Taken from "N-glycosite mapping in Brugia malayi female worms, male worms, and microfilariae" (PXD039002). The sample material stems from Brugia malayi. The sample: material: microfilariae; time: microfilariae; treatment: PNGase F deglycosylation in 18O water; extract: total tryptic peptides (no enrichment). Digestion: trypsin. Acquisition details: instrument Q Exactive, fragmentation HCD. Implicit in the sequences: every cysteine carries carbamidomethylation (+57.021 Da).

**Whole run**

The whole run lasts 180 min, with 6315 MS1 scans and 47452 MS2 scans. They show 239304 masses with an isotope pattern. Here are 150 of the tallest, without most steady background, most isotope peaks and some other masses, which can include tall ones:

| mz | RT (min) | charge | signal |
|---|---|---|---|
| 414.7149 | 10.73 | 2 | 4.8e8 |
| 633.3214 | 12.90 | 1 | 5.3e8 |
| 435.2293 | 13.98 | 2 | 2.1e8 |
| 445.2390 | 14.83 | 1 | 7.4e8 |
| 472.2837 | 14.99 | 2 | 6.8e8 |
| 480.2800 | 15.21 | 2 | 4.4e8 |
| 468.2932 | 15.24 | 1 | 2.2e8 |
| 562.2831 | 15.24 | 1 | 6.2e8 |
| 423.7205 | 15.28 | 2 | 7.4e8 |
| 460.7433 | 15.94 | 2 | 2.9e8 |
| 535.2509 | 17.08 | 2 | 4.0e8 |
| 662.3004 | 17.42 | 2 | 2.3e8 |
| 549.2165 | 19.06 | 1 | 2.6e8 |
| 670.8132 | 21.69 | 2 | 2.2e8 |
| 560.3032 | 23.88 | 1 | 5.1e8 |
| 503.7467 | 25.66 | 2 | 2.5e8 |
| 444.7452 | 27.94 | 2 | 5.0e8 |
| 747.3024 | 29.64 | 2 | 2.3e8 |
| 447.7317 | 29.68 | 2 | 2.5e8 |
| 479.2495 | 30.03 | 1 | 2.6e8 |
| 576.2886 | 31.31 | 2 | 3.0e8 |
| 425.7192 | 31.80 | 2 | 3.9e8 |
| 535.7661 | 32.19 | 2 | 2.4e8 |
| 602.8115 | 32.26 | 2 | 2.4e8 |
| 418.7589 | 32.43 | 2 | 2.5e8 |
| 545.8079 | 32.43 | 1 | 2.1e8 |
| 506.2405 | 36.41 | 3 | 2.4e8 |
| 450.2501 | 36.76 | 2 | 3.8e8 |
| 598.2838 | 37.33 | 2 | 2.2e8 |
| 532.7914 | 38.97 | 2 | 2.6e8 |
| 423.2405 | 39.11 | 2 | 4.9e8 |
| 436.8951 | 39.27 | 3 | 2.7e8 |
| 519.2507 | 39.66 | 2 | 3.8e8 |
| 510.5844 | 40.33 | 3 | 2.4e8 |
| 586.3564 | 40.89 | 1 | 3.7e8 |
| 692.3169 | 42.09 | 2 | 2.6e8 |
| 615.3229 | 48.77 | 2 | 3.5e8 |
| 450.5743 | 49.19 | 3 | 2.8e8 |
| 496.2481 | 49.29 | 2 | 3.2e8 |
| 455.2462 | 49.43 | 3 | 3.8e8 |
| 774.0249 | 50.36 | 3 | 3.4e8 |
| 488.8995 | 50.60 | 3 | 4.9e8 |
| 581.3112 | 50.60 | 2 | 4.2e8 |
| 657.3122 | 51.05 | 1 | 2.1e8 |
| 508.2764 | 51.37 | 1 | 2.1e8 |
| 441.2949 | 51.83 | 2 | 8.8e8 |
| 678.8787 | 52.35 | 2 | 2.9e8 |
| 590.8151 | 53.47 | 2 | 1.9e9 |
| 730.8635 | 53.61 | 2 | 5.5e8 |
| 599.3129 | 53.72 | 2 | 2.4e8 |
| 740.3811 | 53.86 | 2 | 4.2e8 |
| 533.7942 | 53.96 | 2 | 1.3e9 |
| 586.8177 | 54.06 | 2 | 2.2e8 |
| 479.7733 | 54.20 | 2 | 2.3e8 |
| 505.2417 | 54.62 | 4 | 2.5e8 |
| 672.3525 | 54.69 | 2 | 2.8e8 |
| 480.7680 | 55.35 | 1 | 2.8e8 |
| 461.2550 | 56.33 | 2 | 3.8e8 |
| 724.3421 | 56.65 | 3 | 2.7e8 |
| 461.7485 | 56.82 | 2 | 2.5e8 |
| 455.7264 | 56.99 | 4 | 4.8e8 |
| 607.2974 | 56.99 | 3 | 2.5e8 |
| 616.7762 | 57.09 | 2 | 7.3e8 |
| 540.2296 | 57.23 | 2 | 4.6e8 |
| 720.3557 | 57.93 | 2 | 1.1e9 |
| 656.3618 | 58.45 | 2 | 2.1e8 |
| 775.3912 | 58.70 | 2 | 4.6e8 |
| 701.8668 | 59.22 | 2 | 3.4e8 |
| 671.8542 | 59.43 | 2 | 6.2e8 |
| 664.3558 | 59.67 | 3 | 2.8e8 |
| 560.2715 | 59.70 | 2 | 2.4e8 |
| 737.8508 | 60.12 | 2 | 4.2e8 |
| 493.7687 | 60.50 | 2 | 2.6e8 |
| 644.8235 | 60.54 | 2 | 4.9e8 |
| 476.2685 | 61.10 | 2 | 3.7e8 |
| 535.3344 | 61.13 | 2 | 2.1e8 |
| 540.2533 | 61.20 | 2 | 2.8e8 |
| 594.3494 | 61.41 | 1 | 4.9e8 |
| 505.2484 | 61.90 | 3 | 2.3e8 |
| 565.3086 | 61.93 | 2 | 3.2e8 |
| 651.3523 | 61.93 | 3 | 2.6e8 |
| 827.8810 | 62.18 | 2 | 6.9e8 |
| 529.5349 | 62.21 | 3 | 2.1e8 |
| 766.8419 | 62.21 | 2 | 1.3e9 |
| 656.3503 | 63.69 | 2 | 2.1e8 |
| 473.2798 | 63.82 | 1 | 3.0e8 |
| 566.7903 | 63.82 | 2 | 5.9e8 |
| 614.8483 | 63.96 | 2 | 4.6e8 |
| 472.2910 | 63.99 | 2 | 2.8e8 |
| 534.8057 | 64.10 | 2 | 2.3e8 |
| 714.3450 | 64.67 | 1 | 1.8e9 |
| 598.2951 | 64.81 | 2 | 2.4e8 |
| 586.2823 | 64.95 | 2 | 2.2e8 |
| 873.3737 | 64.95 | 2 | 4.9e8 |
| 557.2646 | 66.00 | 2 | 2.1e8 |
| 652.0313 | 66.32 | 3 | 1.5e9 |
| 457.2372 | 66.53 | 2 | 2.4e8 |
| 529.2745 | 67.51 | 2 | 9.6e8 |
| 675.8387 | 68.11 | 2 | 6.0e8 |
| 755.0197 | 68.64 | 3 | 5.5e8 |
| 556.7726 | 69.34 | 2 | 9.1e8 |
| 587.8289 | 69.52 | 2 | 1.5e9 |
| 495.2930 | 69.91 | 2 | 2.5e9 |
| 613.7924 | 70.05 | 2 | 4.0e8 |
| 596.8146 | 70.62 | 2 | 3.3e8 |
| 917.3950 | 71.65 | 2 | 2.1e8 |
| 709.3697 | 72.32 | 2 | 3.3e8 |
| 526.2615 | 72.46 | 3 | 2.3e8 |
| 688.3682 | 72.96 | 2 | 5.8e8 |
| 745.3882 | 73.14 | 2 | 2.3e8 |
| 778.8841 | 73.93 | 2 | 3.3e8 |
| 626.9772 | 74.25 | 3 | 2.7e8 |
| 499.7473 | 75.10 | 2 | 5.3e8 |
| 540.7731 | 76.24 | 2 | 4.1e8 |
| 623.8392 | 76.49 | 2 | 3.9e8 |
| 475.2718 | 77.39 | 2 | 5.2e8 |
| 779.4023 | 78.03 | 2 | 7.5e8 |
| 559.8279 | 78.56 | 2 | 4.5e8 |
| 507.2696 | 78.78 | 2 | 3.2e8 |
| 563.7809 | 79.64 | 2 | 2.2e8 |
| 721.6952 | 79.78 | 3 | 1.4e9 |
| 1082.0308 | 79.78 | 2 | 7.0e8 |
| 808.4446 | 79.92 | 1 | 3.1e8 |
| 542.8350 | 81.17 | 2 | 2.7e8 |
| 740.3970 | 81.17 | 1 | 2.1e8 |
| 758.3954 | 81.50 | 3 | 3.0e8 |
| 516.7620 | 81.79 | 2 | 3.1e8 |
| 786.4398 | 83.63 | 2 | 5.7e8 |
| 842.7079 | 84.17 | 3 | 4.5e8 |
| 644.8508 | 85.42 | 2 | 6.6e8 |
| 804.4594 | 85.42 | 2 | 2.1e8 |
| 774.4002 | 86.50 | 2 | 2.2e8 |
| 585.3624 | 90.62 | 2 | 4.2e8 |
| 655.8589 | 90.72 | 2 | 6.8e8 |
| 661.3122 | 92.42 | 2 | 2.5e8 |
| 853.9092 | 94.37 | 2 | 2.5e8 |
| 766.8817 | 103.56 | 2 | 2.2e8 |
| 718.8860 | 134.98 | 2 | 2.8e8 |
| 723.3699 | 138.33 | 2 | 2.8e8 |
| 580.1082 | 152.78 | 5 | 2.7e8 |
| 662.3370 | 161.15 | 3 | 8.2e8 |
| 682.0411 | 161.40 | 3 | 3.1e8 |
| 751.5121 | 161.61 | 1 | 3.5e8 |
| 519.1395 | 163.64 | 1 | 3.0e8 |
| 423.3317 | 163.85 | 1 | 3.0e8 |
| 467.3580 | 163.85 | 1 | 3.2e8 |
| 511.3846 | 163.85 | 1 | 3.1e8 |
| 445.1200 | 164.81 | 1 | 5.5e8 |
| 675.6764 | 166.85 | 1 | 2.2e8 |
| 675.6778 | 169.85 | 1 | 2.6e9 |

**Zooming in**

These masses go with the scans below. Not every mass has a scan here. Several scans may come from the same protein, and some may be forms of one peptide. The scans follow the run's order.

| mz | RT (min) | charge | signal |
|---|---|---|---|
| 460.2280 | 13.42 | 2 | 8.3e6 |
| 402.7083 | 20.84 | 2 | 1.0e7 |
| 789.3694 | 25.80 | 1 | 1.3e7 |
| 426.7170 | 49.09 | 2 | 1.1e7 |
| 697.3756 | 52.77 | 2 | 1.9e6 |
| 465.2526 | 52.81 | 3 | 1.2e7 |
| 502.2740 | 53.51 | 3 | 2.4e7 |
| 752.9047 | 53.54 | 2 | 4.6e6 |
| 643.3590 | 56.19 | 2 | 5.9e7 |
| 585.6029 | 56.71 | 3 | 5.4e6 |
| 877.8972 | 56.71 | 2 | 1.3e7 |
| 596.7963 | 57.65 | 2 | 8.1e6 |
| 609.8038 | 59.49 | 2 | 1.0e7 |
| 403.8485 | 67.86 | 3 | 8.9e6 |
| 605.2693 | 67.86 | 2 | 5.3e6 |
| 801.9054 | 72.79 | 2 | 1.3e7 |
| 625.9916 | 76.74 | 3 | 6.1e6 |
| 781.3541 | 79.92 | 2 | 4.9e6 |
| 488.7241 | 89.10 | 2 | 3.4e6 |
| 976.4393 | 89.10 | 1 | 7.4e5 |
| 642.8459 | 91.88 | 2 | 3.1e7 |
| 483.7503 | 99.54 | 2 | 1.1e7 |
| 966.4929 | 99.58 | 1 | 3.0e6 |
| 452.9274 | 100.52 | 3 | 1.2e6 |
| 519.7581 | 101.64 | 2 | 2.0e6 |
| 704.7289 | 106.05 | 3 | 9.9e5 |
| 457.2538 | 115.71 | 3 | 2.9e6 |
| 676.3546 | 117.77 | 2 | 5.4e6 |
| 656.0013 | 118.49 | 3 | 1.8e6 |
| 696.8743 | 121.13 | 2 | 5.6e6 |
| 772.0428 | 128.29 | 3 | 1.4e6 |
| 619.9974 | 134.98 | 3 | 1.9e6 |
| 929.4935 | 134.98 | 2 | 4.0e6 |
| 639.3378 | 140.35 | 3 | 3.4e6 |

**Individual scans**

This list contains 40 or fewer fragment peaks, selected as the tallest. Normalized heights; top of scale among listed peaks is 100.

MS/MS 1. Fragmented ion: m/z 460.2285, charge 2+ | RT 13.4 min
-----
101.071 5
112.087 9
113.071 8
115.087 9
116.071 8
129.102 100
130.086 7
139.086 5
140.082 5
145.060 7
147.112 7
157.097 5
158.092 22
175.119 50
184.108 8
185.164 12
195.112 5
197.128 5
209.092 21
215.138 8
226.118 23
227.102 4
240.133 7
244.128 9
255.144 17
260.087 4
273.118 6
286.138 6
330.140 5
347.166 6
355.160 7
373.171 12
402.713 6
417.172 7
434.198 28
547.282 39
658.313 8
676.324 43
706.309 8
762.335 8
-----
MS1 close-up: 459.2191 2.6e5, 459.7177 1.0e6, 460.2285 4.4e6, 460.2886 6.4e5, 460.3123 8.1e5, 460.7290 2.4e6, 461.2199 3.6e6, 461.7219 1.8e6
Fragment matches:
  175.119 y1
  347.166 y3
  434.198 y4
  547.282 y5
  676.324 y6
  402.713 y7^2
  244.128 b2
  373.171 b3
  158.092 y1-NH3
  273.118 y2-NH3
  330.140 y3-NH3
  417.172 y4-NH3
  209.092 y4-NH3^2
  658.313 y6-H2O
  226.118 b2-H2O
  227.102 b2-NH3
  355.160 b3-H2O
  145.060 SG internal
  260.087 SGD internal
  112.087 imm. R-NH3
Matches:
  DKELSGDR [99%]
Source protein: BMA-OIG-2 (Bma-oig-2, A0A0K0JN47)

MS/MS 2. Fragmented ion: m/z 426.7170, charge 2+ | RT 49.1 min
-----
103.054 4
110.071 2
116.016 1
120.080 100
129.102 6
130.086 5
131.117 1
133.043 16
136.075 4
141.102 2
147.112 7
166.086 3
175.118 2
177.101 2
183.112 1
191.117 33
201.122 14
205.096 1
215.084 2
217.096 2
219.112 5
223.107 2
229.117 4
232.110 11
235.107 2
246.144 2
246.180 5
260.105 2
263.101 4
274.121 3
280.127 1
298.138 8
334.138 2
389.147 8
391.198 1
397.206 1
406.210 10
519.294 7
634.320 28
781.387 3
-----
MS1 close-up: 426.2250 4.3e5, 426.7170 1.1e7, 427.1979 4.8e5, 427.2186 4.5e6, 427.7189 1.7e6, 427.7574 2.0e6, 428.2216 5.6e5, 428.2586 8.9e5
Fragment matches:
  147.112 y1
  246.180 y2
  406.210 y3
  519.294 y4
  634.320 y5
  781.387 y6
  391.198 y6^2
  219.112 b2
  334.138 b3
  129.102 y1-H2O
  130.086 y1-NH3
  191.117 a2
  201.122 DI-CO internal
  229.117 DI internal
  232.110 CV-CO internal
  235.107 FD-CO internal
  260.105 CV internal
  263.101 FD internal
  274.121 IC internal
  389.147 DIC internal
  120.080 imm. F
  133.043 imm. C(cam)
Matches:
  AFDICVK [99%]
Source protein: Alpha-1,4 glucan phosphorylase (bma-pygl-1, A0A0K0JKZ9)

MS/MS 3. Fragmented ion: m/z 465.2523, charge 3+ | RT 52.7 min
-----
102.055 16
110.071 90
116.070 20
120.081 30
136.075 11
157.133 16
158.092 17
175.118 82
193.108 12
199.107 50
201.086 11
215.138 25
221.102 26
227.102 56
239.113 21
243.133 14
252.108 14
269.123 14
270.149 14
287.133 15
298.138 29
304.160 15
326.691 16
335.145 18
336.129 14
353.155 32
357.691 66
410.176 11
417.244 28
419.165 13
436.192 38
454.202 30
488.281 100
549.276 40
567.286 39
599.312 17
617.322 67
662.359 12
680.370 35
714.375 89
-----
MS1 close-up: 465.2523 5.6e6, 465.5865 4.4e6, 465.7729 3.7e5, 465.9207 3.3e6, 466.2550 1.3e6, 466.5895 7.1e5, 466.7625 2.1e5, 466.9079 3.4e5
Fragment matches:
  175.118 y1
  304.160 y2
  417.244 y3
  488.281 y4
  617.322 y5
  714.375 y6
  357.691 y6^2
  353.155 b3
  454.202 b4
  567.286 b5
  680.370 b6
  158.092 y1-NH3
  287.133 y2-NH3
  599.312 y5-H2O
  335.145 b3-H2O
  336.129 b3-NH3
  436.192 b4-H2O
  549.276 b5-H2O
  662.359 b6-H2O
  199.107 PE-CO internal
  201.086 EA internal
  215.138 TL internal
  221.102 HT-H2O internal
  227.102 PE internal
  239.113 HT internal
  243.133 LE internal
  252.108 NH internal
  298.138 PEA internal
  102.055 imm. E
  110.071 imm. H
Matches:
  TNHTLLPEALER [99%]
Source protein: Alpha-1,4 glucan phosphorylase (bma-pygl-1, A0A0K0JKZ9)

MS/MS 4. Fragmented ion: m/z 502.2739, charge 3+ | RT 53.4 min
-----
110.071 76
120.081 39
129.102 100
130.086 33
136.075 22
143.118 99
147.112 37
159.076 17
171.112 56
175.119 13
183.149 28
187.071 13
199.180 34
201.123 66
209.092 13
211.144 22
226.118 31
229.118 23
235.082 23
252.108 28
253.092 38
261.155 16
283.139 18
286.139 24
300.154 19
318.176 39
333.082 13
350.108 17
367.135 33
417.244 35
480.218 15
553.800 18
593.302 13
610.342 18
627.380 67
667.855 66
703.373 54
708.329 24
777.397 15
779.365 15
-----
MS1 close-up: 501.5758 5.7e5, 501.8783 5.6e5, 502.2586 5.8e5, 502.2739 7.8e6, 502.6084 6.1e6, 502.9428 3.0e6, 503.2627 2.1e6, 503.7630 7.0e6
Fragment matches:
  147.112 y1
  261.155 y2
  318.176 y3
  417.244 y4
  627.380 y6
  553.800 y10^2
  610.342 y11^2
  667.855 y12^2
  703.373 y13^2
  171.112 b2
  286.139 b3
  129.102 y1-H2O
  130.086 y1-NH3
  143.118 a2
  159.076 AD-CO internal
  183.149 PI-CO internal
  187.071 AD internal
  201.123 DI-CO internal
  211.144 PI internal
  229.118 DI internal
  252.108 NH internal
  253.092 HD internal
  300.154 ADI internal
  367.135 NHD internal
  480.218 INHD internal
  110.071 imm. H
Matches:
  VADIINHDPIVGNK [99%]
Source protein: Alpha-1,4 glucan phosphorylase (bma-pygl-1, A0A0K0JKZ9)

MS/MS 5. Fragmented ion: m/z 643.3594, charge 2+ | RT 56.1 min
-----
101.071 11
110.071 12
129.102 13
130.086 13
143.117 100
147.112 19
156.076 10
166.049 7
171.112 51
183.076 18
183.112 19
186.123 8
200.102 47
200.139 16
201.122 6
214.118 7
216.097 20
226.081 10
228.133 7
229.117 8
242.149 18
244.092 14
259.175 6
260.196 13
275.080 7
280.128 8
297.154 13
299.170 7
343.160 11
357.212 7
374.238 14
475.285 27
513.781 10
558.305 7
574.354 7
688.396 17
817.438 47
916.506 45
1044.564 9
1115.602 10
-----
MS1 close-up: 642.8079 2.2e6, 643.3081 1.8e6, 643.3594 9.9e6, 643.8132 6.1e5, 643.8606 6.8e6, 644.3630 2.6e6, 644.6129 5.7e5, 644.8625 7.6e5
Fragment matches:
  147.112 y1
  260.196 y2
  374.238 y3
  475.285 y4
  574.354 y5
  688.396 y6
  817.438 y7
  916.506 y8
  1044.564 y9
  1115.602 y10
  558.305 y10^2
  171.112 b2
  242.149 b3
  129.102 y1-H2O
  130.086 y1-NH3
  357.212 y3-NH3
  513.781 y9-H2O^2
  143.117 a2
  183.112 VT-H2O internal
  186.123 NV-CO internal
  200.102 AQ internal
  200.139 QV-CO internal
  201.122 VT internal
  214.118 NV internal
  216.097 TN internal
  226.081 EN-H2O internal
  228.133 QV internal
  229.117 VE internal
  244.092 EN internal
  299.170 AQV internal
  343.160 VEN internal
  101.071 imm. Q
Matches:
  GIAQVENVTNIK [99%]
Source protein: Alpha-1,4 glucan phosphorylase (bma-pygl-1, A0A0K0JKZ9)

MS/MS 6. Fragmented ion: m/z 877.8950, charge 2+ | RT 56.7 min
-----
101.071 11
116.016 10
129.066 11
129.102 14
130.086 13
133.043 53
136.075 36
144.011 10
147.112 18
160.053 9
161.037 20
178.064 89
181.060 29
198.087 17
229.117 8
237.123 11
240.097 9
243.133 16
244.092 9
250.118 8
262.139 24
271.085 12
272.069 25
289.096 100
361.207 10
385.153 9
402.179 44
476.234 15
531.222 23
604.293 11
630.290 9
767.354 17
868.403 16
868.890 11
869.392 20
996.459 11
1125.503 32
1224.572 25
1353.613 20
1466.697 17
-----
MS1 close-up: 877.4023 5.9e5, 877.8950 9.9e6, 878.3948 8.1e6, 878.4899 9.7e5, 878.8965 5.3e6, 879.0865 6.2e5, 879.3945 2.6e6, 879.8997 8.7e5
Fragment matches:
  147.112 y1
  262.139 y2
  361.207 y3
  476.234 y4
  604.293 y5
  767.354 y6
  868.403 y7
  996.459 y8
  1125.503 y9
  1224.572 y10
  1353.613 y11
  1466.697 y12
  289.096 b2
  402.179 b3
  531.222 b4
  630.290 b5
  129.102 y1-H2O
  130.086 y1-NH3
  271.085 b2-H2O
  272.069 b2-NH3
  385.153 b3-NH3
  133.043 a1
  868.890 parent-H2O^2
  229.117 EV internal
  243.133 LE internal
  244.092 QD internal
  101.071 imm. Q
  136.075 imm. Y
  869.392 parent-H2O^2 M+1
Matches:
  CQLEVEQTYQDVDK [99%]
Source protein: Alpha-1,4 glucan phosphorylase (bma-pygl-1, A0A0K0JKZ9)

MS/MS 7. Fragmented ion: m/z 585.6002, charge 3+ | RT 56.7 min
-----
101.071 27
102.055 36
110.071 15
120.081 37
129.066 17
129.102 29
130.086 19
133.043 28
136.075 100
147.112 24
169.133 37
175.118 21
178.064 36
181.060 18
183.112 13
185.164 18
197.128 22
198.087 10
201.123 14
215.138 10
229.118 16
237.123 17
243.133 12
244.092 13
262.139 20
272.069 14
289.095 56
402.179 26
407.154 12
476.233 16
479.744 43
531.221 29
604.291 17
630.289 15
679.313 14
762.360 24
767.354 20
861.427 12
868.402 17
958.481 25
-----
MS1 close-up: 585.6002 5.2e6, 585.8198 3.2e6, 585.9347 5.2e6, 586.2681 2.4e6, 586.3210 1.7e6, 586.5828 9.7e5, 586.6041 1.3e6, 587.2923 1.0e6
Same neutral mass as scan 6, in a different charge state and at about the same time. Recurring here: that scan's b4, b5, y1, y2, y4, y5, y6 and y7.
Fragment matches:
  147.112 y1
  262.139 y2
  476.233 y4
  604.291 y5
  767.354 y6
  868.402 y7
  289.095 b2
  402.179 b3
  531.221 b4
  630.289 b5
  129.102 y1-H2O
  130.086 y1-NH3
  272.069 b2-NH3
  133.043 a1
  201.123 EV-CO internal
  215.138 LE-CO internal
  229.118 EV internal
  243.133 LE internal
  244.092 QD internal
  407.154 YQD internal
  101.071 imm. Q
  102.055 imm. E
  136.075 imm. Y
Matches:
  CQLEVEQTYQDVDK [99%]
Source protein: Alpha-1,4 glucan phosphorylase (bma-pygl-1, A0A0K0JKZ9)

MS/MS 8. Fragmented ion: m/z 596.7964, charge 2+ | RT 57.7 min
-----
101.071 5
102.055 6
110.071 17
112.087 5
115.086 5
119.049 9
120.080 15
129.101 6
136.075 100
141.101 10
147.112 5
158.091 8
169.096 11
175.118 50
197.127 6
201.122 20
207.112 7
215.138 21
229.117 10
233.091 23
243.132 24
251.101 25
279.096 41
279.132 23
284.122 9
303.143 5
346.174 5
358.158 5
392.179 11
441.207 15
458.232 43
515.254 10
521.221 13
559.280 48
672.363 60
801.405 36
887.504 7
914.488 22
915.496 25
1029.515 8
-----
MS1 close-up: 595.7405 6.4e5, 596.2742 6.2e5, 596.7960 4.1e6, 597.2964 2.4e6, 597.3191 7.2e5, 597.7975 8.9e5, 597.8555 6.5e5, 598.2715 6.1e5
Fragment matches:
  175.118 y1
  458.232 y4
  559.280 y5
  672.363 y6
  801.405 y7
  914.488 y8
  1029.515 y9
  279.096 b2
  392.179 b3
  521.221 b4
  158.091 y1-NH3
  441.207 y4-NH3
  251.101 a2
  141.101 PA-CO internal
  169.096 PA internal
  197.127 IT-H2O internal
  201.122 DL-CO internal
  215.138 IT internal
  229.117 DL internal
  243.132 LE internal
  284.122 PAD internal
  358.158 DLE internal
  102.055 imm. E
  112.087 imm. R-NH3
  136.075 imm. Y
  915.496 y8 M+1
Matches:
  YDLEITPADR [99%]
Source protein: DAO domain-containing protein (Bm2804, A0A4E9FKE3)

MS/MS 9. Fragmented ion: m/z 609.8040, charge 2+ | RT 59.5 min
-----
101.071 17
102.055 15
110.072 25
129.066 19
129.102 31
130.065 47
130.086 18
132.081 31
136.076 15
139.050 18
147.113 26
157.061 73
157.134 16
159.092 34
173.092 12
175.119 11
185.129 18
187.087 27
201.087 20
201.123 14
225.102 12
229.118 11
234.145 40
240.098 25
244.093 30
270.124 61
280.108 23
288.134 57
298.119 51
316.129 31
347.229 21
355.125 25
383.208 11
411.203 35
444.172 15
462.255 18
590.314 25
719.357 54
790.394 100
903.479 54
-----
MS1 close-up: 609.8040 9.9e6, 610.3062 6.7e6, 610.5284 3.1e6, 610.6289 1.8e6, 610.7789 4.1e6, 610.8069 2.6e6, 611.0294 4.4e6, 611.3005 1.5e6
Fragment matches:
  147.113 y1
  234.145 y2
  347.229 y3
  462.255 y4
  590.314 y5
  719.357 y6
  790.394 y7
  903.479 y8
  316.129 b2
  129.102 y1-H2O
  130.086 y1-NH3
  298.119 b2-H2O
  411.203 b3-H2O
  102.055 a1
  288.134 a2
  157.134 LA-CO internal
  173.092 AE-CO internal
  185.129 LA internal
  201.087 AE internal
  201.123 LS internal
  229.118 DL internal
  244.093 QD internal
  444.172 AEQD internal
  101.071 imm. Q
  159.092 imm. W
Matches:
  EWLAEQDLSK [99%]
Source protein: protein-synthesizing GTPase (Bma-eif-2gamma, A0A1P6BLB3)

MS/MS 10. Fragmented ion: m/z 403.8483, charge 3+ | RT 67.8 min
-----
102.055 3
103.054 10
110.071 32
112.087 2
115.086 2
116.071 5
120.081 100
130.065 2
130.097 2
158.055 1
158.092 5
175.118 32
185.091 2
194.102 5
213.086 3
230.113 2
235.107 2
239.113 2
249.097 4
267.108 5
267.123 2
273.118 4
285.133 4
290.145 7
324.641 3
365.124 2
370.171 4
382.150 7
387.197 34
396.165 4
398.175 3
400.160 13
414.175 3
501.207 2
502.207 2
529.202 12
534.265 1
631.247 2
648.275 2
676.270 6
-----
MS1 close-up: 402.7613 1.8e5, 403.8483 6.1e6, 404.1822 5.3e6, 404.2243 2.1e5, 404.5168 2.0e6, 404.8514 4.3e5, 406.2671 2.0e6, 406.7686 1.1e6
Fragment matches:
  175.118 y1
  290.145 y2
  387.197 y3
  194.102 y3^2
  534.265 y4
  400.160 b3
  529.202 b4
  676.270 b5
  158.092 y1-NH3
  273.118 y2-NH3
  370.171 y3-NH3
  382.150 b3-H2O
  235.107 a2
  501.207 a4
  648.275 a5
  398.175 parent-NH3^3
  185.091 PD-CO internal
  213.086 PD internal
  239.113 HE-CO internal
  249.097 HE-H2O internal
  267.108 HE internal
  285.133 FH internal
  396.165 FHE-H2O internal
  414.175 FHE internal
  102.055 imm. E
  110.071 imm. H
  112.087 imm. R-NH3
  120.081 imm. F
Matches:
  DFHEFFPDR [99%]
Source protein: Alpha-1,4 glucan phosphorylase (bma-pygl-1, A0A0K0JKZ9)

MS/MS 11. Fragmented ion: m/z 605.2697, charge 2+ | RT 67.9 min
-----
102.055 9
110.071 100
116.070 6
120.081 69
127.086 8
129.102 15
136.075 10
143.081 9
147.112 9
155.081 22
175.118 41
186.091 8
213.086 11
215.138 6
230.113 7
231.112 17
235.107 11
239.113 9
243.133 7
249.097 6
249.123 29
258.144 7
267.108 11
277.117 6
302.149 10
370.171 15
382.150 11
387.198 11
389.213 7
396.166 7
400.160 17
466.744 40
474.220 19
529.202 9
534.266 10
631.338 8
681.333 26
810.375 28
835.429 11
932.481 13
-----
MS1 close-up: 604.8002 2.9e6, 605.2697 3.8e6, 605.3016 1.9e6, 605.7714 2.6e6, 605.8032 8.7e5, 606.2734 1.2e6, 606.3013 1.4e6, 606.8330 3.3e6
The same neutral mass as scan 10, in a different charge state and at about the same time. Recurring here: scan 10's b3, b4, y1, y3 and y4.
Fragment matches:
  175.118 y1
  387.198 y3
  534.266 y4
  681.333 y5
  810.375 y6
  474.220 y7^2
  400.160 b3
  529.202 b4
  370.171 y3-NH3
  382.150 b3-H2O
  235.107 a2
  213.086 PD internal
  239.113 HE-CO internal
  249.097 HE-H2O internal
  267.108 HE internal
  102.055 imm. E
  110.071 imm. H
  120.081 imm. F
Matches:
  DFHEFFPDR [99%]
Source protein: Alpha-1,4 glucan phosphorylase (bma-pygl-1, A0A0K0JKZ9)
Looks chimeric with: EFPGFLENQK (2+), giving y1 147.112, b2 277.117, y3 389.213, y5 631.338, y7 835.429, y8 932.481

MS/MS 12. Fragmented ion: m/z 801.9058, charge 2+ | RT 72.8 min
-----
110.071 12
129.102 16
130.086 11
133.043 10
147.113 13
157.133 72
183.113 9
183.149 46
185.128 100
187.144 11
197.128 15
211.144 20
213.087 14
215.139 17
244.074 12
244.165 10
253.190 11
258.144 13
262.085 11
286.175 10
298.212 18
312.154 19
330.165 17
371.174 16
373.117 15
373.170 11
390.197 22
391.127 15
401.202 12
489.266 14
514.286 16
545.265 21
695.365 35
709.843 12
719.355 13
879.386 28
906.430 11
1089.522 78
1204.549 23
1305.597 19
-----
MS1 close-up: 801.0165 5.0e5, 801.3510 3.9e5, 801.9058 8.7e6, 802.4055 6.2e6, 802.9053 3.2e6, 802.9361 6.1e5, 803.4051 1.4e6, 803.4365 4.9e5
Fragment matches:
  147.113 y1
  390.197 y3
  489.266 y4
  719.355 y6
  879.386 y7
  1089.522 y9
  545.265 y9^2
  1204.549 y10
  1305.597 y11
  709.843 y12^2
  185.128 b2
  298.212 b3
  514.286 b5
  129.102 y1-H2O
  130.086 y1-NH3
  258.144 y2-H2O
  373.170 y3-NH3
  157.133 a2
  183.149 PI-CO internal
  187.144 LT-CO internal
  197.128 LT-H2O internal
  211.144 PI internal
  213.087 DP internal
  215.139 LT internal
  244.074 CT-H2O internal
  262.085 CT internal
  286.175 ALT internal
  312.154 LTD-H2O internal
  330.165 LTD internal
  371.174 PIC internal
  373.117 CTE-H2O internal
  391.127 CTE internal
  401.202 ALTD internal
  133.043 imm. C(cam)
Matches:
  IALTDPICTEVNEK [99%]
Source protein: protein-synthesizing GTPase (Bma-eif-2gamma, A0A1P6BLB3)

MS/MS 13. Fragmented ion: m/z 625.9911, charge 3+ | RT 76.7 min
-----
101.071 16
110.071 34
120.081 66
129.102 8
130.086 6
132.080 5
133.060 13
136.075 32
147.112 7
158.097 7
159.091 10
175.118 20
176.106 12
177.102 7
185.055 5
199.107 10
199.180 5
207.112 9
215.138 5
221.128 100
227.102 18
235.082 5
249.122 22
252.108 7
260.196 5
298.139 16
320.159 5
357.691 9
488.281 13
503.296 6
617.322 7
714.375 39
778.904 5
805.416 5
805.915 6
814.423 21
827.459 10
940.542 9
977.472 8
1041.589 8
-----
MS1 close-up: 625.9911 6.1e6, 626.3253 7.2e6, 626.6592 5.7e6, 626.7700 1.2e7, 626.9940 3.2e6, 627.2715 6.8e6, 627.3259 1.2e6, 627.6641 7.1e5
Against scan 3, this peptide measures about 482.22 Da heavier. Recurring here: scan 3's y1, y4, y5, y6 and y6^2.
Fragment matches:
  175.118 y1
  488.281 y4
  617.322 y5
  714.375 y6
  357.691 y6^2
  827.459 y7
  940.542 y8
  1041.589 y9
  778.904 y13^2
  814.423 y14^2
  249.122 b2
  320.159 b3
  805.416 y14-H2O^2
  805.915 y14-NH3^2
  221.128 a2
  199.107 PE-CO internal
  215.138 TL internal
  227.102 PE internal
  252.108 NH internal
  298.139 PEA internal
  110.071 imm. H
  120.081 imm. F
  136.075 imm. Y
Matches:
  TFAYTNHTLLPEALER [99%]
Source protein: Alpha-1,4 glucan phosphorylase (bma-pygl-1, A0A0K0JKZ9)

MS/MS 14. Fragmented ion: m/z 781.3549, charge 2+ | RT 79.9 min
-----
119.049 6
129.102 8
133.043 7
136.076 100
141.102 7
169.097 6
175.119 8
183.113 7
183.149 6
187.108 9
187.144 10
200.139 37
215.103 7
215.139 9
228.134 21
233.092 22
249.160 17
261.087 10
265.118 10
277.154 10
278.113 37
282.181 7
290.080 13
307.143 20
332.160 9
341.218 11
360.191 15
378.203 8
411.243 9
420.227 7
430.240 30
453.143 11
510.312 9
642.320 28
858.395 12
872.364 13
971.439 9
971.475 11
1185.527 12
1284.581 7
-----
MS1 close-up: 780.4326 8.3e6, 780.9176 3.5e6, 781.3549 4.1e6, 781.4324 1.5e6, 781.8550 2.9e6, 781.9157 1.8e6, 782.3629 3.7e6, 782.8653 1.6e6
Fragment matches:
  307.143 y2
  420.227 y3
  872.364 y6
  971.439 y7
  1185.527 y9
  278.113 b2
  129.102 y1-H2O
  261.087 b2-NH3
  453.143 CEY internal
  133.043 imm. C(cam)
  136.076 imm. Y
Matches:
  YNVDVVCEYICK [99%]
Source protein: protein-synthesizing GTPase (Bma-eif-2gamma, A0A1P6BLB3)

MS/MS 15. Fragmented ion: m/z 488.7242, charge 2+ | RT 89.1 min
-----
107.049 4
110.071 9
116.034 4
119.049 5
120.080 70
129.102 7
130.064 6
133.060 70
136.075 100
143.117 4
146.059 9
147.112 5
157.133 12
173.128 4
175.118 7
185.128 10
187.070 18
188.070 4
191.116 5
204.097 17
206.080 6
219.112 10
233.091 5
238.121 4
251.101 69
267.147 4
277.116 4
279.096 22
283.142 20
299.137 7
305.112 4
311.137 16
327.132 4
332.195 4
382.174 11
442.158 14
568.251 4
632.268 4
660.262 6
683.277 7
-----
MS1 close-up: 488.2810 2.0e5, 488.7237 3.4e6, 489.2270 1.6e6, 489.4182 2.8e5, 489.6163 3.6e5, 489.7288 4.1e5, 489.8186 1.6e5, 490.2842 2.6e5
Fragment matches:
  133.060 y1
  204.097 y2
  279.096 b2
  442.158 b3
  660.262 b5
  116.034 y1-NH3
  187.070 y2-NH3
  251.101 a2
  632.268 a5
  157.133 AL-CO internal
  185.128 AL internal
  191.116 FA-CO internal
  219.112 FA internal
  283.142 YF-CO internal
  299.137 YY-CO internal
  311.137 YF internal
  327.132 YY internal
  332.195 FAL internal
  382.174 YFA internal
  120.080 imm. F
  136.075 imm. Y
Matches:
  DYYFALAN [95%]
Source protein: Alpha-1,4 glucan phosphorylase (bma-pygl-1, A0A0K0JKZ9)

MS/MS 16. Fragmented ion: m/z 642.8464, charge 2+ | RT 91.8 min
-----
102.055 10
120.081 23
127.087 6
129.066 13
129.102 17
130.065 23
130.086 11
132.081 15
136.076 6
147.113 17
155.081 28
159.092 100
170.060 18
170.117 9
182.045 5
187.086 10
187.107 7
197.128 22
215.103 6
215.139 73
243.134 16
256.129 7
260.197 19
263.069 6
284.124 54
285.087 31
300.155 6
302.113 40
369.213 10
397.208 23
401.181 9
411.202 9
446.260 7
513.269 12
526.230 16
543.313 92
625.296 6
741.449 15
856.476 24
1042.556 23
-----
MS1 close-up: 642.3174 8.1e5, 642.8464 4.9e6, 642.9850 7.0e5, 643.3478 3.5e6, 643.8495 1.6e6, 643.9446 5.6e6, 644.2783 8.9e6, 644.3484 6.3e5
Fragment matches:
  147.113 y1
  260.197 y2
  446.260 y4
  543.313 y5
  741.449 y7
  856.476 y8
  1042.556 y9
  243.134 b2
  129.102 y1-H2O
  130.086 y1-NH3
  513.269 y9-NH3^2
  411.202 b3-H2O
  526.230 b4-H2O
  625.296 b5-H2O
  102.055 a1
  215.139 a2
  127.087 PG-CO internal
  155.081 PG internal
  187.107 DV-CO internal
  197.128 VP internal
  215.103 DV internal
  284.124 PGE internal
  300.155 GEL internal
  302.113 WD internal
  397.208 PGEL internal
  401.181 WDV internal
  159.092 imm. W
Matches:
  EIWDVVPGELK [99%]
Source protein: Alpha-1,4 glucan phosphorylase (bma-pygl-1, A0A0K0JKZ9)

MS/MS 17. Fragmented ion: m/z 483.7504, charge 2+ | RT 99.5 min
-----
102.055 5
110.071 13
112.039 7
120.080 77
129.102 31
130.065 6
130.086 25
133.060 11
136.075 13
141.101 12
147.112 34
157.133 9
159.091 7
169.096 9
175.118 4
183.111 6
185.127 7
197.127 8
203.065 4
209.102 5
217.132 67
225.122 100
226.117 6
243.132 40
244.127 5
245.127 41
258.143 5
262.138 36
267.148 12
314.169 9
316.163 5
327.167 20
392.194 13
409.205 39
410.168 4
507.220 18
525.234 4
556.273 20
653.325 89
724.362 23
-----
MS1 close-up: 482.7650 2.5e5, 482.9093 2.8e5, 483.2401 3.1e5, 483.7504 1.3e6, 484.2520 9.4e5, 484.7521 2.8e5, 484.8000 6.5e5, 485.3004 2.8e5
Fragment matches:
  147.112 y1
  262.138 y2
  409.205 y3
  556.273 y4
  653.325 y5
  327.167 y5^2
  724.362 y6
  243.132 b2
  314.169 b3
  129.102 y1-H2O
  130.086 y1-NH3
  244.127 y2-H2O
  225.122 b2-H2O
  102.055 a1
  141.101 AP-CO internal
  157.133 LA-CO internal
  169.096 AP internal
  185.127 LA internal
  217.132 PF-CO internal
  245.127 PF internal
  316.163 APF internal
  392.194 PFF internal
  410.168 FFD internal
  507.220 PFFD internal
  120.080 imm. F
Matches:
  [Acetyl]-SLAPFFDK [99%]
Source protein: BMA-OIG-2 (Bma-oig-2, A0A0K0JN47)

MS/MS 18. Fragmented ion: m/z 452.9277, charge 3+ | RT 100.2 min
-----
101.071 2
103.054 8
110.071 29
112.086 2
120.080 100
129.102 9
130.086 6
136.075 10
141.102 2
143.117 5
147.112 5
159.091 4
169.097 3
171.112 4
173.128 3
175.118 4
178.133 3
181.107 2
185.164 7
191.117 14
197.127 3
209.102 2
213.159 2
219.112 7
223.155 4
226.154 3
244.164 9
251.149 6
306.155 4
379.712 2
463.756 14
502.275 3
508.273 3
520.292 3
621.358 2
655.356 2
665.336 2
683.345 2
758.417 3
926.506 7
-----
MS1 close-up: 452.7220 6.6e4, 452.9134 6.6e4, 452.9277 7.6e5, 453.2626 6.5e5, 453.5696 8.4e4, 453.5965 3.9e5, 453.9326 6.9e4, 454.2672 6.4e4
Fragment matches:
  147.112 y1
  244.164 y2
  508.273 y4
  621.358 y5
  758.417 y6
  379.712 y6^2
  926.506 y8
  463.756 y8^2
  219.112 b2
  129.102 y1-H2O
  130.086 y1-NH3
  226.154 y2-H2O
  191.117 a2
  141.102 PA-CO internal
  143.117 AV-CO internal
  169.097 PA internal
  171.112 AV internal
  181.107 AH-CO internal
  185.164 VI-CO internal
  209.102 AH internal
  213.159 VI internal
  223.155 HL-CO internal
  251.149 HL internal
  306.155 PAH internal
  683.345 PAHLTY internal
  110.071 imm. H
  120.080 imm. F
  136.075 imm. Y
Matches:
  FAVIPAHLTYPK [99%]
Source protein: Proteasome subunit beta (Bma-pbs-1, A0A1P6BLH3)

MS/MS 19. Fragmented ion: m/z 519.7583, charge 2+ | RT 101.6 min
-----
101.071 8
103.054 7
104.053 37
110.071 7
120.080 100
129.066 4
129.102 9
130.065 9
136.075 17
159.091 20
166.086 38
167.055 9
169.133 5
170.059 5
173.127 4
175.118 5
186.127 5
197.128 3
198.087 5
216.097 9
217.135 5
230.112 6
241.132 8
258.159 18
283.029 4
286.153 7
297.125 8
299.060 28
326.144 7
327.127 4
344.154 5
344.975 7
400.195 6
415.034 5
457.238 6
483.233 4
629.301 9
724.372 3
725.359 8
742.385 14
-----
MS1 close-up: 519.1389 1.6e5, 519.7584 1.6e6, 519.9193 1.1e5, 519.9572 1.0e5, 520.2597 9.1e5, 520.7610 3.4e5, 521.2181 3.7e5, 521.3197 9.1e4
Fragment matches:
  166.086 y1
  297.125 y2
  286.153 b2
  400.195 b3
  629.301 b5
  742.385 b6
  483.233 b4-H2O
  724.372 b6-H2O
  725.359 b6-NH3
  258.159 a2
  198.087 NT-H2O internal
  216.097 NT internal
  230.112 TQ internal
  326.144 NTQ-H2O internal
  344.154 NTQ internal
  457.238 NTQL internal
  101.071 imm. Q
  104.053 imm. M
  120.080 imm. F
  159.091 imm. W
Matches:
  WVNTQLMF [99%]
Source protein: Alpha-1,4 glucan phosphorylase (bma-pygl-1, A0A0K0JKZ9)

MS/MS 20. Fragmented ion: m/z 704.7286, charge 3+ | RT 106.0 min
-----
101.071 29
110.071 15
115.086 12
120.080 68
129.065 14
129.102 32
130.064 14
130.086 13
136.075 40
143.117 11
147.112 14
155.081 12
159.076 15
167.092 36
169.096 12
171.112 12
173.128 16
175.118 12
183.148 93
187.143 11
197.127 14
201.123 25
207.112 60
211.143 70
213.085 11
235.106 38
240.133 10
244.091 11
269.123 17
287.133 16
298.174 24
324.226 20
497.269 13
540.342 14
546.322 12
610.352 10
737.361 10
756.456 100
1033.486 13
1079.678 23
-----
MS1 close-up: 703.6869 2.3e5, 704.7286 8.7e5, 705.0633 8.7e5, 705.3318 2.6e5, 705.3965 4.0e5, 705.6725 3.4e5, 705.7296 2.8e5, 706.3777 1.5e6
Fragment matches:
  147.112 y1
  546.322 y5
  756.456 y7
  1079.678 y10
  540.342 y10^2
  235.106 b2
  1033.486 b11
  129.102 y1-H2O
  130.086 y1-NH3
  207.112 a2
  244.091 ADG internal
  269.123 QGT-H2O internal
  287.133 QGT internal
  298.174 PIS internal
  324.226 PII internal
  497.269 PISAQ internal
  610.352 PISAQL internal
  101.071 imm. Q
  120.080 imm. F
Matches:
  SFVQGTVADGAPIIPISAQLK [90%]
Source protein: protein-synthesizing GTPase (Bma-eif-2gamma, A0A1P6BLB3)

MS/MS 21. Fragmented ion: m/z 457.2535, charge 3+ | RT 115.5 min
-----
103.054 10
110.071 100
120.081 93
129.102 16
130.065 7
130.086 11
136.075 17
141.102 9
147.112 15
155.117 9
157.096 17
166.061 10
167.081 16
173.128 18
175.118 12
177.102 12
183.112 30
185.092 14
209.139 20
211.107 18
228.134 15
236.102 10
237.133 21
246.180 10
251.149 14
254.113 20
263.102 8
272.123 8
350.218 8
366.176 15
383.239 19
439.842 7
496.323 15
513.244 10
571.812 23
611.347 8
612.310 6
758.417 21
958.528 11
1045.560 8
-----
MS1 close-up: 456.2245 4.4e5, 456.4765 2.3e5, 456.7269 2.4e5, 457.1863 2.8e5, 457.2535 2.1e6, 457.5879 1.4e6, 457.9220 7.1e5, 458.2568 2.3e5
Fragment matches:
  147.112 y1
  246.180 y2
  383.239 y3
  496.323 y4
  611.347 y5
  758.417 y6
  958.528 y8
  1045.560 y9
  571.812 y10^2
  228.134 b2
  129.102 y1-H2O
  130.086 y1-NH3
  211.107 b2-NH3
  157.096 PS-CO internal
  167.081 PS-H2O internal
  185.092 PS internal
  209.139 HV-CO internal
  237.133 HV internal
  251.149 IH internal
  254.113 PSS-H2O internal
  263.102 FD internal
  272.123 PSS internal
  350.218 IHV internal
  366.176 DIH internal
  513.244 FDIH internal
  110.071 imm. H
  120.081 imm. F
Matches:
  INPSSIFDIHVK [99%]
Source protein: Alpha-1,4 glucan phosphorylase (bma-pygl-1, A0A0K0JKZ9)

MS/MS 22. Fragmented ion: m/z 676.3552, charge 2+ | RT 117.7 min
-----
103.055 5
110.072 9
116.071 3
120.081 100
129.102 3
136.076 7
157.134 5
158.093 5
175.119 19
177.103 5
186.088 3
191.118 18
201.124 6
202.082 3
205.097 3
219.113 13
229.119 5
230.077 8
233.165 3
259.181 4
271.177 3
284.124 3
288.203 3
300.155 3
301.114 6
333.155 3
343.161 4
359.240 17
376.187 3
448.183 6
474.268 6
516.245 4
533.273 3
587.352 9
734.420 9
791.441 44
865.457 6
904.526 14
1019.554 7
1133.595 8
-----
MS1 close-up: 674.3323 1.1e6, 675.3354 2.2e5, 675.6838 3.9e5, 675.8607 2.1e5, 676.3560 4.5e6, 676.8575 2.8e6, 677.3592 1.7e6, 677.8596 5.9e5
Fragment matches:
  175.119 y1
  288.203 y2
  359.240 y3
  474.268 y4
  587.352 y5
  734.420 y6
  791.441 y7
  904.526 y8
  1019.554 y9
  1133.595 y10
  219.113 b2
  333.155 b3
  448.183 b4
  158.093 y1-NH3
  271.177 y2-NH3
  191.118 a2
  177.103 GF-CO internal
  186.088 AN internal
  201.124 DL-CO internal
  202.082 ND-CO internal
  205.097 GF internal
  229.119 DL internal
  230.077 ND internal
  300.155 LDA internal
  301.114 AND internal
  343.161 NDL internal
  376.187 FLD internal
  120.081 imm. F
Matches:
  FANDLGFLDAIR [99%]
Source protein: Alpha-1,4 glucan phosphorylase (bma-pygl-1, A0A0K0JKZ9)

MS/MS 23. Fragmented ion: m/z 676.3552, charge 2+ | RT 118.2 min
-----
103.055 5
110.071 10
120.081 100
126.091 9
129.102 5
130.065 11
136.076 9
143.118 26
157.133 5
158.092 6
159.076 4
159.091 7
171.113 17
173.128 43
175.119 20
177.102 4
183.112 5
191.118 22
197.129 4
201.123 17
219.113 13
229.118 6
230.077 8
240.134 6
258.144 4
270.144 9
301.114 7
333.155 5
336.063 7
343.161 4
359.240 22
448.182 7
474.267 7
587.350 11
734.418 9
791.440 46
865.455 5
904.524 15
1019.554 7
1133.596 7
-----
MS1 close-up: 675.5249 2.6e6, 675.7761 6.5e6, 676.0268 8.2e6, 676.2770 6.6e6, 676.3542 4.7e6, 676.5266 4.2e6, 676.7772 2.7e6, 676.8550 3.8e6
The same precursor as scan 22. The peaks in common include scan 22's y3, y4, y5, y6, y7, y8, y9 and y10.
Fragment matches:
  175.119 y1
  359.240 y3
  474.267 y4
  587.350 y5
  734.418 y6
  791.440 y7
  904.524 y8
  1019.554 y9
  1133.596 y10
  219.113 b2
  333.155 b3
  448.182 b4
  158.092 y1-NH3
  191.118 a2
  143.118 LG-CO internal
  171.113 LG internal
  201.123 DL-CO internal
  229.118 DL internal
  230.077 ND internal
  301.114 AND internal
  343.161 NDL internal
  120.081 imm. F
Matches:
  FANDLGFLDAIR [99%]
Source protein: Alpha-1,4 glucan phosphorylase (bma-pygl-1, A0A0K0JKZ9)

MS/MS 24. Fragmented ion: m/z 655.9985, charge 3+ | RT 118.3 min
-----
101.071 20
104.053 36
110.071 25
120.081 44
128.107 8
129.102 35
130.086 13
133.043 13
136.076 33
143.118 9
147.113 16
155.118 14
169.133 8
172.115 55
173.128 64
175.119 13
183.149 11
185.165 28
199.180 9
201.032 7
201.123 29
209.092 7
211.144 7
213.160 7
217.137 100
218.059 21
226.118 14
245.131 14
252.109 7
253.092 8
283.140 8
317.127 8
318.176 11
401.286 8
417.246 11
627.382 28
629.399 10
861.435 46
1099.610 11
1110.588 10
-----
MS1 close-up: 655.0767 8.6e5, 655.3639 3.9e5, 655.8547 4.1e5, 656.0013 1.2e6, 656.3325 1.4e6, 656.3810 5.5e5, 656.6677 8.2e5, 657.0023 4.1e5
Against scan 4, the neutral mass is about 461.17 Da heavier. Recurring here: that scan's y1, y3, y4 and y6.
Fragment matches:
  147.113 y1
  318.176 y3
  417.246 y4
  627.382 y6
  861.435 y16^2
  245.131 b2
  129.102 y1-H2O
  130.086 y1-NH3
  217.137 a2
  317.127 GCV internal
  104.053 imm. M
  110.071 imm. H
  133.043 imm. C(cam)
Matches:
  MIGCVADIINHDPIVGNK [90%]
Source protein: Alpha-1,4 glucan phosphorylase (bma-pygl-1, A0A0K0JKZ9)

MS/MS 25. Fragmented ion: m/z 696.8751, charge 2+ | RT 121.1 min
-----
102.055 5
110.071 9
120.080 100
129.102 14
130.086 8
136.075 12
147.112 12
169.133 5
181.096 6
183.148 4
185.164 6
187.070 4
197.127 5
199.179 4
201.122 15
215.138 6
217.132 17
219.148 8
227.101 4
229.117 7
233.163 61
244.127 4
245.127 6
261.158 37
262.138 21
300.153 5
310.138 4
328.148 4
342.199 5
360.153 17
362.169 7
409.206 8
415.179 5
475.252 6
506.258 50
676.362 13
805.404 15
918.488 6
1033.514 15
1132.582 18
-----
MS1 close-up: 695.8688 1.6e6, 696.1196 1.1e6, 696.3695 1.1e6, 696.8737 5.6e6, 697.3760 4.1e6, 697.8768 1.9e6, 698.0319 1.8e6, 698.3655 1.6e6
Fragment matches:
  147.112 y1
  262.138 y2
  409.206 y3
  506.258 y4
  676.362 y6
  805.404 y7
  918.488 y8
  1033.514 y9
  1132.582 y10
  261.158 b2
  475.252 b4
  129.102 y1-H2O
  130.086 y1-NH3
  244.127 y2-H2O
  233.163 a2
  187.070 EG internal
  201.122 DI-CO internal
  217.132 PF-CO internal
  229.117 DI internal
  245.127 PF internal
  300.153 IEG internal
  360.153 PFD internal
  362.169 FVD internal
  415.179 DIEG internal
  102.055 imm. E
  120.080 imm. F
Matches:
  LFVDIEGLPFDK [99%]
Source protein: Alpha-1,4 glucan phosphorylase (bma-pygl-1, A0A0K0JKZ9)

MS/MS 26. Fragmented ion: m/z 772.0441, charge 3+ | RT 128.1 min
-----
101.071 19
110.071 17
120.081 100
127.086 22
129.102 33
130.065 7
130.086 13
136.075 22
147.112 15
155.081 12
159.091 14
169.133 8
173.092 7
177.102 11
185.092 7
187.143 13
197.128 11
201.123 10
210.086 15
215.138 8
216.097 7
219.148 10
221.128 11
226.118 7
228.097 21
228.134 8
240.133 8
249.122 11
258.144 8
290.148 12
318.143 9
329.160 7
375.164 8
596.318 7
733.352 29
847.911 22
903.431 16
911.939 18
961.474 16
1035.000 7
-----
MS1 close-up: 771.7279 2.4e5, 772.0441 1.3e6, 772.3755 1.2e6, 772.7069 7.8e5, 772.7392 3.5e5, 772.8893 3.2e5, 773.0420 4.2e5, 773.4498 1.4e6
Fragment matches:
  147.112 y1
  733.352 y7
  847.911 y15^2
  911.939 y16^2
  961.474 y17^2
  1035.000 y18^2
  129.102 y1-H2O
  130.086 y1-NH3
  258.144 y2-H2O
  903.431 y16-NH3^2
  228.097 b3-H2O
  375.164 b4-H2O
  127.086 PG-CO internal
  155.081 PG internal
  173.092 TA internal
  216.097 SQ internal
  221.128 TF-CO internal
  228.134 VQ internal
  249.122 TF internal
  101.071 imm. Q
  120.081 imm. F
  159.091 imm. W
Matches:
  GSTFVQGFLDSQWKPGMTAEK [90%]
Source protein: Proteasome subunit beta (Bma-pbs-1, A0A1P6BLH3)

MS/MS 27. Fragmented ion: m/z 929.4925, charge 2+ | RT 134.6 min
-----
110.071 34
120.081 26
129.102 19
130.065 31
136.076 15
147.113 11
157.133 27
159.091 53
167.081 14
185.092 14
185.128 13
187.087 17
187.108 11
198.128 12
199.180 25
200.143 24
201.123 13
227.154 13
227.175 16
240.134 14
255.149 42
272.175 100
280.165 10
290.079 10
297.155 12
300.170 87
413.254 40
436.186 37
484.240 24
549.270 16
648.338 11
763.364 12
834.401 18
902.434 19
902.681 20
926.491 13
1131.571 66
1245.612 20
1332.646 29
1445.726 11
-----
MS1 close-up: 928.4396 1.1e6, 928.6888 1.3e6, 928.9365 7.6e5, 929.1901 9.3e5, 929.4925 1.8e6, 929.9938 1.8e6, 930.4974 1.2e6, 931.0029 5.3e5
Fragment matches:
  147.113 y1
  436.186 y3
  549.270 y4
  648.338 y5
  763.364 y6
  834.401 y7
  1131.571 y10
  1245.612 y11
  1332.646 y12
  1445.726 y13
  300.170 b2
  413.254 b3
  129.102 y1-H2O
  272.175 a2
  157.133 LA-CO internal
  167.081 PS-H2O internal
  185.092 PS internal
  185.128 LA internal
  199.180 LL-CO internal
  201.123 LS internal
  227.175 LL internal
  290.079 CE internal
  484.240 PSLAD internal
  159.091 imm. W
Matches:
  WLLLSNPSLADVICEK [99%]
Source protein: Alpha-1,4 glucan phosphorylase (bma-pygl-1, A0A0K0JKZ9)

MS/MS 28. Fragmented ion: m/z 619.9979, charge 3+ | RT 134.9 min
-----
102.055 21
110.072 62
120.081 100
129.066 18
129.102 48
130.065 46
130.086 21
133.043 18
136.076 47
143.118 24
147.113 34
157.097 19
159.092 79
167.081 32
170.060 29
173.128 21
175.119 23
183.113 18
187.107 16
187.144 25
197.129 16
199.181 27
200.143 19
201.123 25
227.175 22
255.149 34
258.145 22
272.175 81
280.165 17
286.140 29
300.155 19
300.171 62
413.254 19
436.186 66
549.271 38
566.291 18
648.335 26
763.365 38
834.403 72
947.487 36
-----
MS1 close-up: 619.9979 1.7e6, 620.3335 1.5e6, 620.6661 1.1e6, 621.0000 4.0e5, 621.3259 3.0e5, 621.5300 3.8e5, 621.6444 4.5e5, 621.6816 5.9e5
The same neutral mass as scan 27, at another charge and at about the same time. Shared peaks include scan 27's b2, b3, y1, y3, y4, y5, y6 and y7.
Fragment matches:
  147.113 y1
  436.186 y3
  549.271 y4
  648.335 y5
  763.365 y6
  834.403 y7
  947.487 y8
  566.291 y10^2
  300.171 b2
  413.254 b3
  129.102 y1-H2O
  130.086 y1-NH3
  258.145 y2-H2O
  272.175 a2
  173.128 LS-CO internal
  183.113 LS-H2O internal
  199.181 LL-CO internal
  201.123 LS internal
  227.175 LL internal
  286.140 ADV internal
  300.155 LAD internal
  102.055 imm. E
  133.043 imm. C(cam)
  159.092 imm. W
Matches:
  WLLLSNPSLADVICEK [99%]
Source protein: Alpha-1,4 glucan phosphorylase (bma-pygl-1, A0A0K0JKZ9)

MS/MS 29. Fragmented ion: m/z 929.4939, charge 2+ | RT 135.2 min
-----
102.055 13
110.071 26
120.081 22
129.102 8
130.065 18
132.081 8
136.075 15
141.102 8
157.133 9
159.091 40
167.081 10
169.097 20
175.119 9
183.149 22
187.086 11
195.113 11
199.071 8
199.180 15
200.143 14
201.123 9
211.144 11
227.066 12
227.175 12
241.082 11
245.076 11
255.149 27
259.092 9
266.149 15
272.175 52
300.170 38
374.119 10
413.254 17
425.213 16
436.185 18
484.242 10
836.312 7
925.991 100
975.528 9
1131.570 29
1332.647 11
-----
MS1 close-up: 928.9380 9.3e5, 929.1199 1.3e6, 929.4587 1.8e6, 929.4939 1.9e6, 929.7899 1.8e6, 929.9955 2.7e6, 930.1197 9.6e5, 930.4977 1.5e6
Same neutral mass as scan 28, at another charge and at about the same time. Recurring here: scan 28's b2, b3 and y3.
Fragment matches:
  436.185 y3
  1131.570 y10
  1332.647 y12
  300.170 b2
  413.254 b3
  129.102 y1-H2O
  272.175 a2
  484.242 PSLAD internal
  102.055 imm. E
  159.091 imm. W
Matches:
  WLLLSNPSLADVICEK [90%]
Source protein: Alpha-1,4 glucan phosphorylase (bma-pygl-1, A0A0K0JKZ9)

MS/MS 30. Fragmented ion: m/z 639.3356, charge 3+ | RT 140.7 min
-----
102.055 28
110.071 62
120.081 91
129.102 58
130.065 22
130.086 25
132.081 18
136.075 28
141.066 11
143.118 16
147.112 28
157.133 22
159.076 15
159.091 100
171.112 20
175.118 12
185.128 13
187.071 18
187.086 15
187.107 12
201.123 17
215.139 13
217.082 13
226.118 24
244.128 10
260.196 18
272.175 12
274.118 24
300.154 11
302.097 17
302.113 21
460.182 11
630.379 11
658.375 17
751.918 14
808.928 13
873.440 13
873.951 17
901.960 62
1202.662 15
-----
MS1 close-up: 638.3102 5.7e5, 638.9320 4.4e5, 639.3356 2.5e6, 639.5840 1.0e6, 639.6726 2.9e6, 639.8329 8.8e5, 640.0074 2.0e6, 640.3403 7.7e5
Fragment matches:
  147.112 y1
  260.196 y2
  630.379 y5
  1202.662 y10
  658.375 y11^2
  808.928 y13^2
  901.960 y15^2
  171.112 b2
  300.154 b3
  129.102 y1-H2O
  130.086 y1-NH3
  143.118 a2
  302.097 GED internal
  102.055 imm. E
  159.091 imm. W
Matches:
  IGEDWITDLDKLQELK [99%]
Source protein: Alpha-1,4 glucan phosphorylase (bma-pygl-1, A0A0K0JKZ9)

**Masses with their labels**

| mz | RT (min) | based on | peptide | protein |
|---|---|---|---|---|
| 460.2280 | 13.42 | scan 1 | DKELSGDR | Bma-oig-2 |
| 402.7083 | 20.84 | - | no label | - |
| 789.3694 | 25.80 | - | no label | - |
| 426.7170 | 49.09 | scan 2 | AFDICVK | bma-pygl-1 |
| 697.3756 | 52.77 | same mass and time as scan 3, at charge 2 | TNHTLLPEALER | bma-pygl-1 |
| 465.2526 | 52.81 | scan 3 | TNHTLLPEALER | bma-pygl-1 |
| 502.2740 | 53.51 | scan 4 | VADIINHDPIVGNK | bma-pygl-1 |
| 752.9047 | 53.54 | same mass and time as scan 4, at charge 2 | VADIINHDPIVGNK | bma-pygl-1 |
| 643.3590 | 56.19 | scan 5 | GIAQVENVTNIK | bma-pygl-1 |
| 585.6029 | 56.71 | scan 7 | CQLEVEQTYQDVDK | bma-pygl-1 |
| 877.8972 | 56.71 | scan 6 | CQLEVEQTYQDVDK | bma-pygl-1 |
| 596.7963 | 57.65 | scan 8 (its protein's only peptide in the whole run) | YDLEITPADR | DAO domain-containing protein (A0A4E9FKE3) (rests on one peptide) |
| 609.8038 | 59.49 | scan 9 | EWLAEQDLSK | Bma-eif-2gamma |
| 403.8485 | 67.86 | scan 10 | DFHEFFPDR | bma-pygl-1 |
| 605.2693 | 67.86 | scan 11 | DFHEFFPDR | bma-pygl-1 |
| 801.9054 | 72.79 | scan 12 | IALTDPICTEVNEK | Bma-eif-2gamma |
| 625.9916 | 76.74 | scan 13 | TFAYTNHTLLPEALER | bma-pygl-1 |
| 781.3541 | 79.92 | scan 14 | YNVDVVCEYICK | Bma-eif-2gamma |
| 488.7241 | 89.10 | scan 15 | DYYFALAN | bma-pygl-1 |
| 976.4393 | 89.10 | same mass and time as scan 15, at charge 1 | DYYFALAN | bma-pygl-1 |
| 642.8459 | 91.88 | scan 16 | EIWDVVPGELK | bma-pygl-1 |
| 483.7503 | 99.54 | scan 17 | [Acetyl]-SLAPFFDK | Bma-oig-2 |
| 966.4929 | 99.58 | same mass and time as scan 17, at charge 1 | [Acetyl]-SLAPFFDK | Bma-oig-2 |
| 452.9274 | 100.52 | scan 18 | FAVIPAHLTYPK | Bma-pbs-1 |
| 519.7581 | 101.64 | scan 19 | WVNTQLMF | bma-pygl-1 |
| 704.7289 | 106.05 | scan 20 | SFVQGTVADGAPIIPISAQLK | Bma-eif-2gamma |
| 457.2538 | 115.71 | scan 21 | INPSSIFDIHVK | bma-pygl-1 |
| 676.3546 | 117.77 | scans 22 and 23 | FANDLGFLDAIR | bma-pygl-1 |
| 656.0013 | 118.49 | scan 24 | MIGCVADIINHDPIVGNK | bma-pygl-1 |
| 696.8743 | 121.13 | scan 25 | LFVDIEGLPFDK | bma-pygl-1 |
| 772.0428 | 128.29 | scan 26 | GSTFVQGFLDSQWKPGMTAEK | Bma-pbs-1 |
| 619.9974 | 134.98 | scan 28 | WLLLSNPSLADVICEK | bma-pygl-1 |
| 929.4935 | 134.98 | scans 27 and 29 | WLLLSNPSLADVICEK | bma-pygl-1 |
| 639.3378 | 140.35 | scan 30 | IGEDWITDLDKLQELK | bma-pygl-1 |

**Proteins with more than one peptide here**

- Scans 1 and 17: 2 peptides of BMA-OIG-2 (Bma-oig-2, A0A0K0JN47). These scans cover residues 2-9 and 41-48 of its 107 residues.
- Scans 2, 3, 4, 5, 6, 7, 10, 11, 13, 15, 16, 19, 21, 22, 23, 24, 25, 27, 28, 29 and 30: 16 peptides of Alpha-1,4 glucan phosphorylase (bma-pygl-1, A0A0K0JKZ9). These scans cover residues 17-28, 50-57, 216-223, 353-387, 474-482, 495-526, 528-539, 561-572, 626-643, 787-800 and 827-837 of its 854 residues.
- Scans 9, 12, 14 and 20: 4 peptides of protein-synthesizing GTPase (Bma-eif-2gamma, A0A1P6BLB3). These scans cover residues 21-30, 217-249 and 435-448 of its 481 residues.
- Scans 18 and 26: 2 peptides of Proteasome subunit beta (Bma-pbs-1, A0A1P6BLH3). These scans cover residues 149-169 and 217-228 of its 232 residues.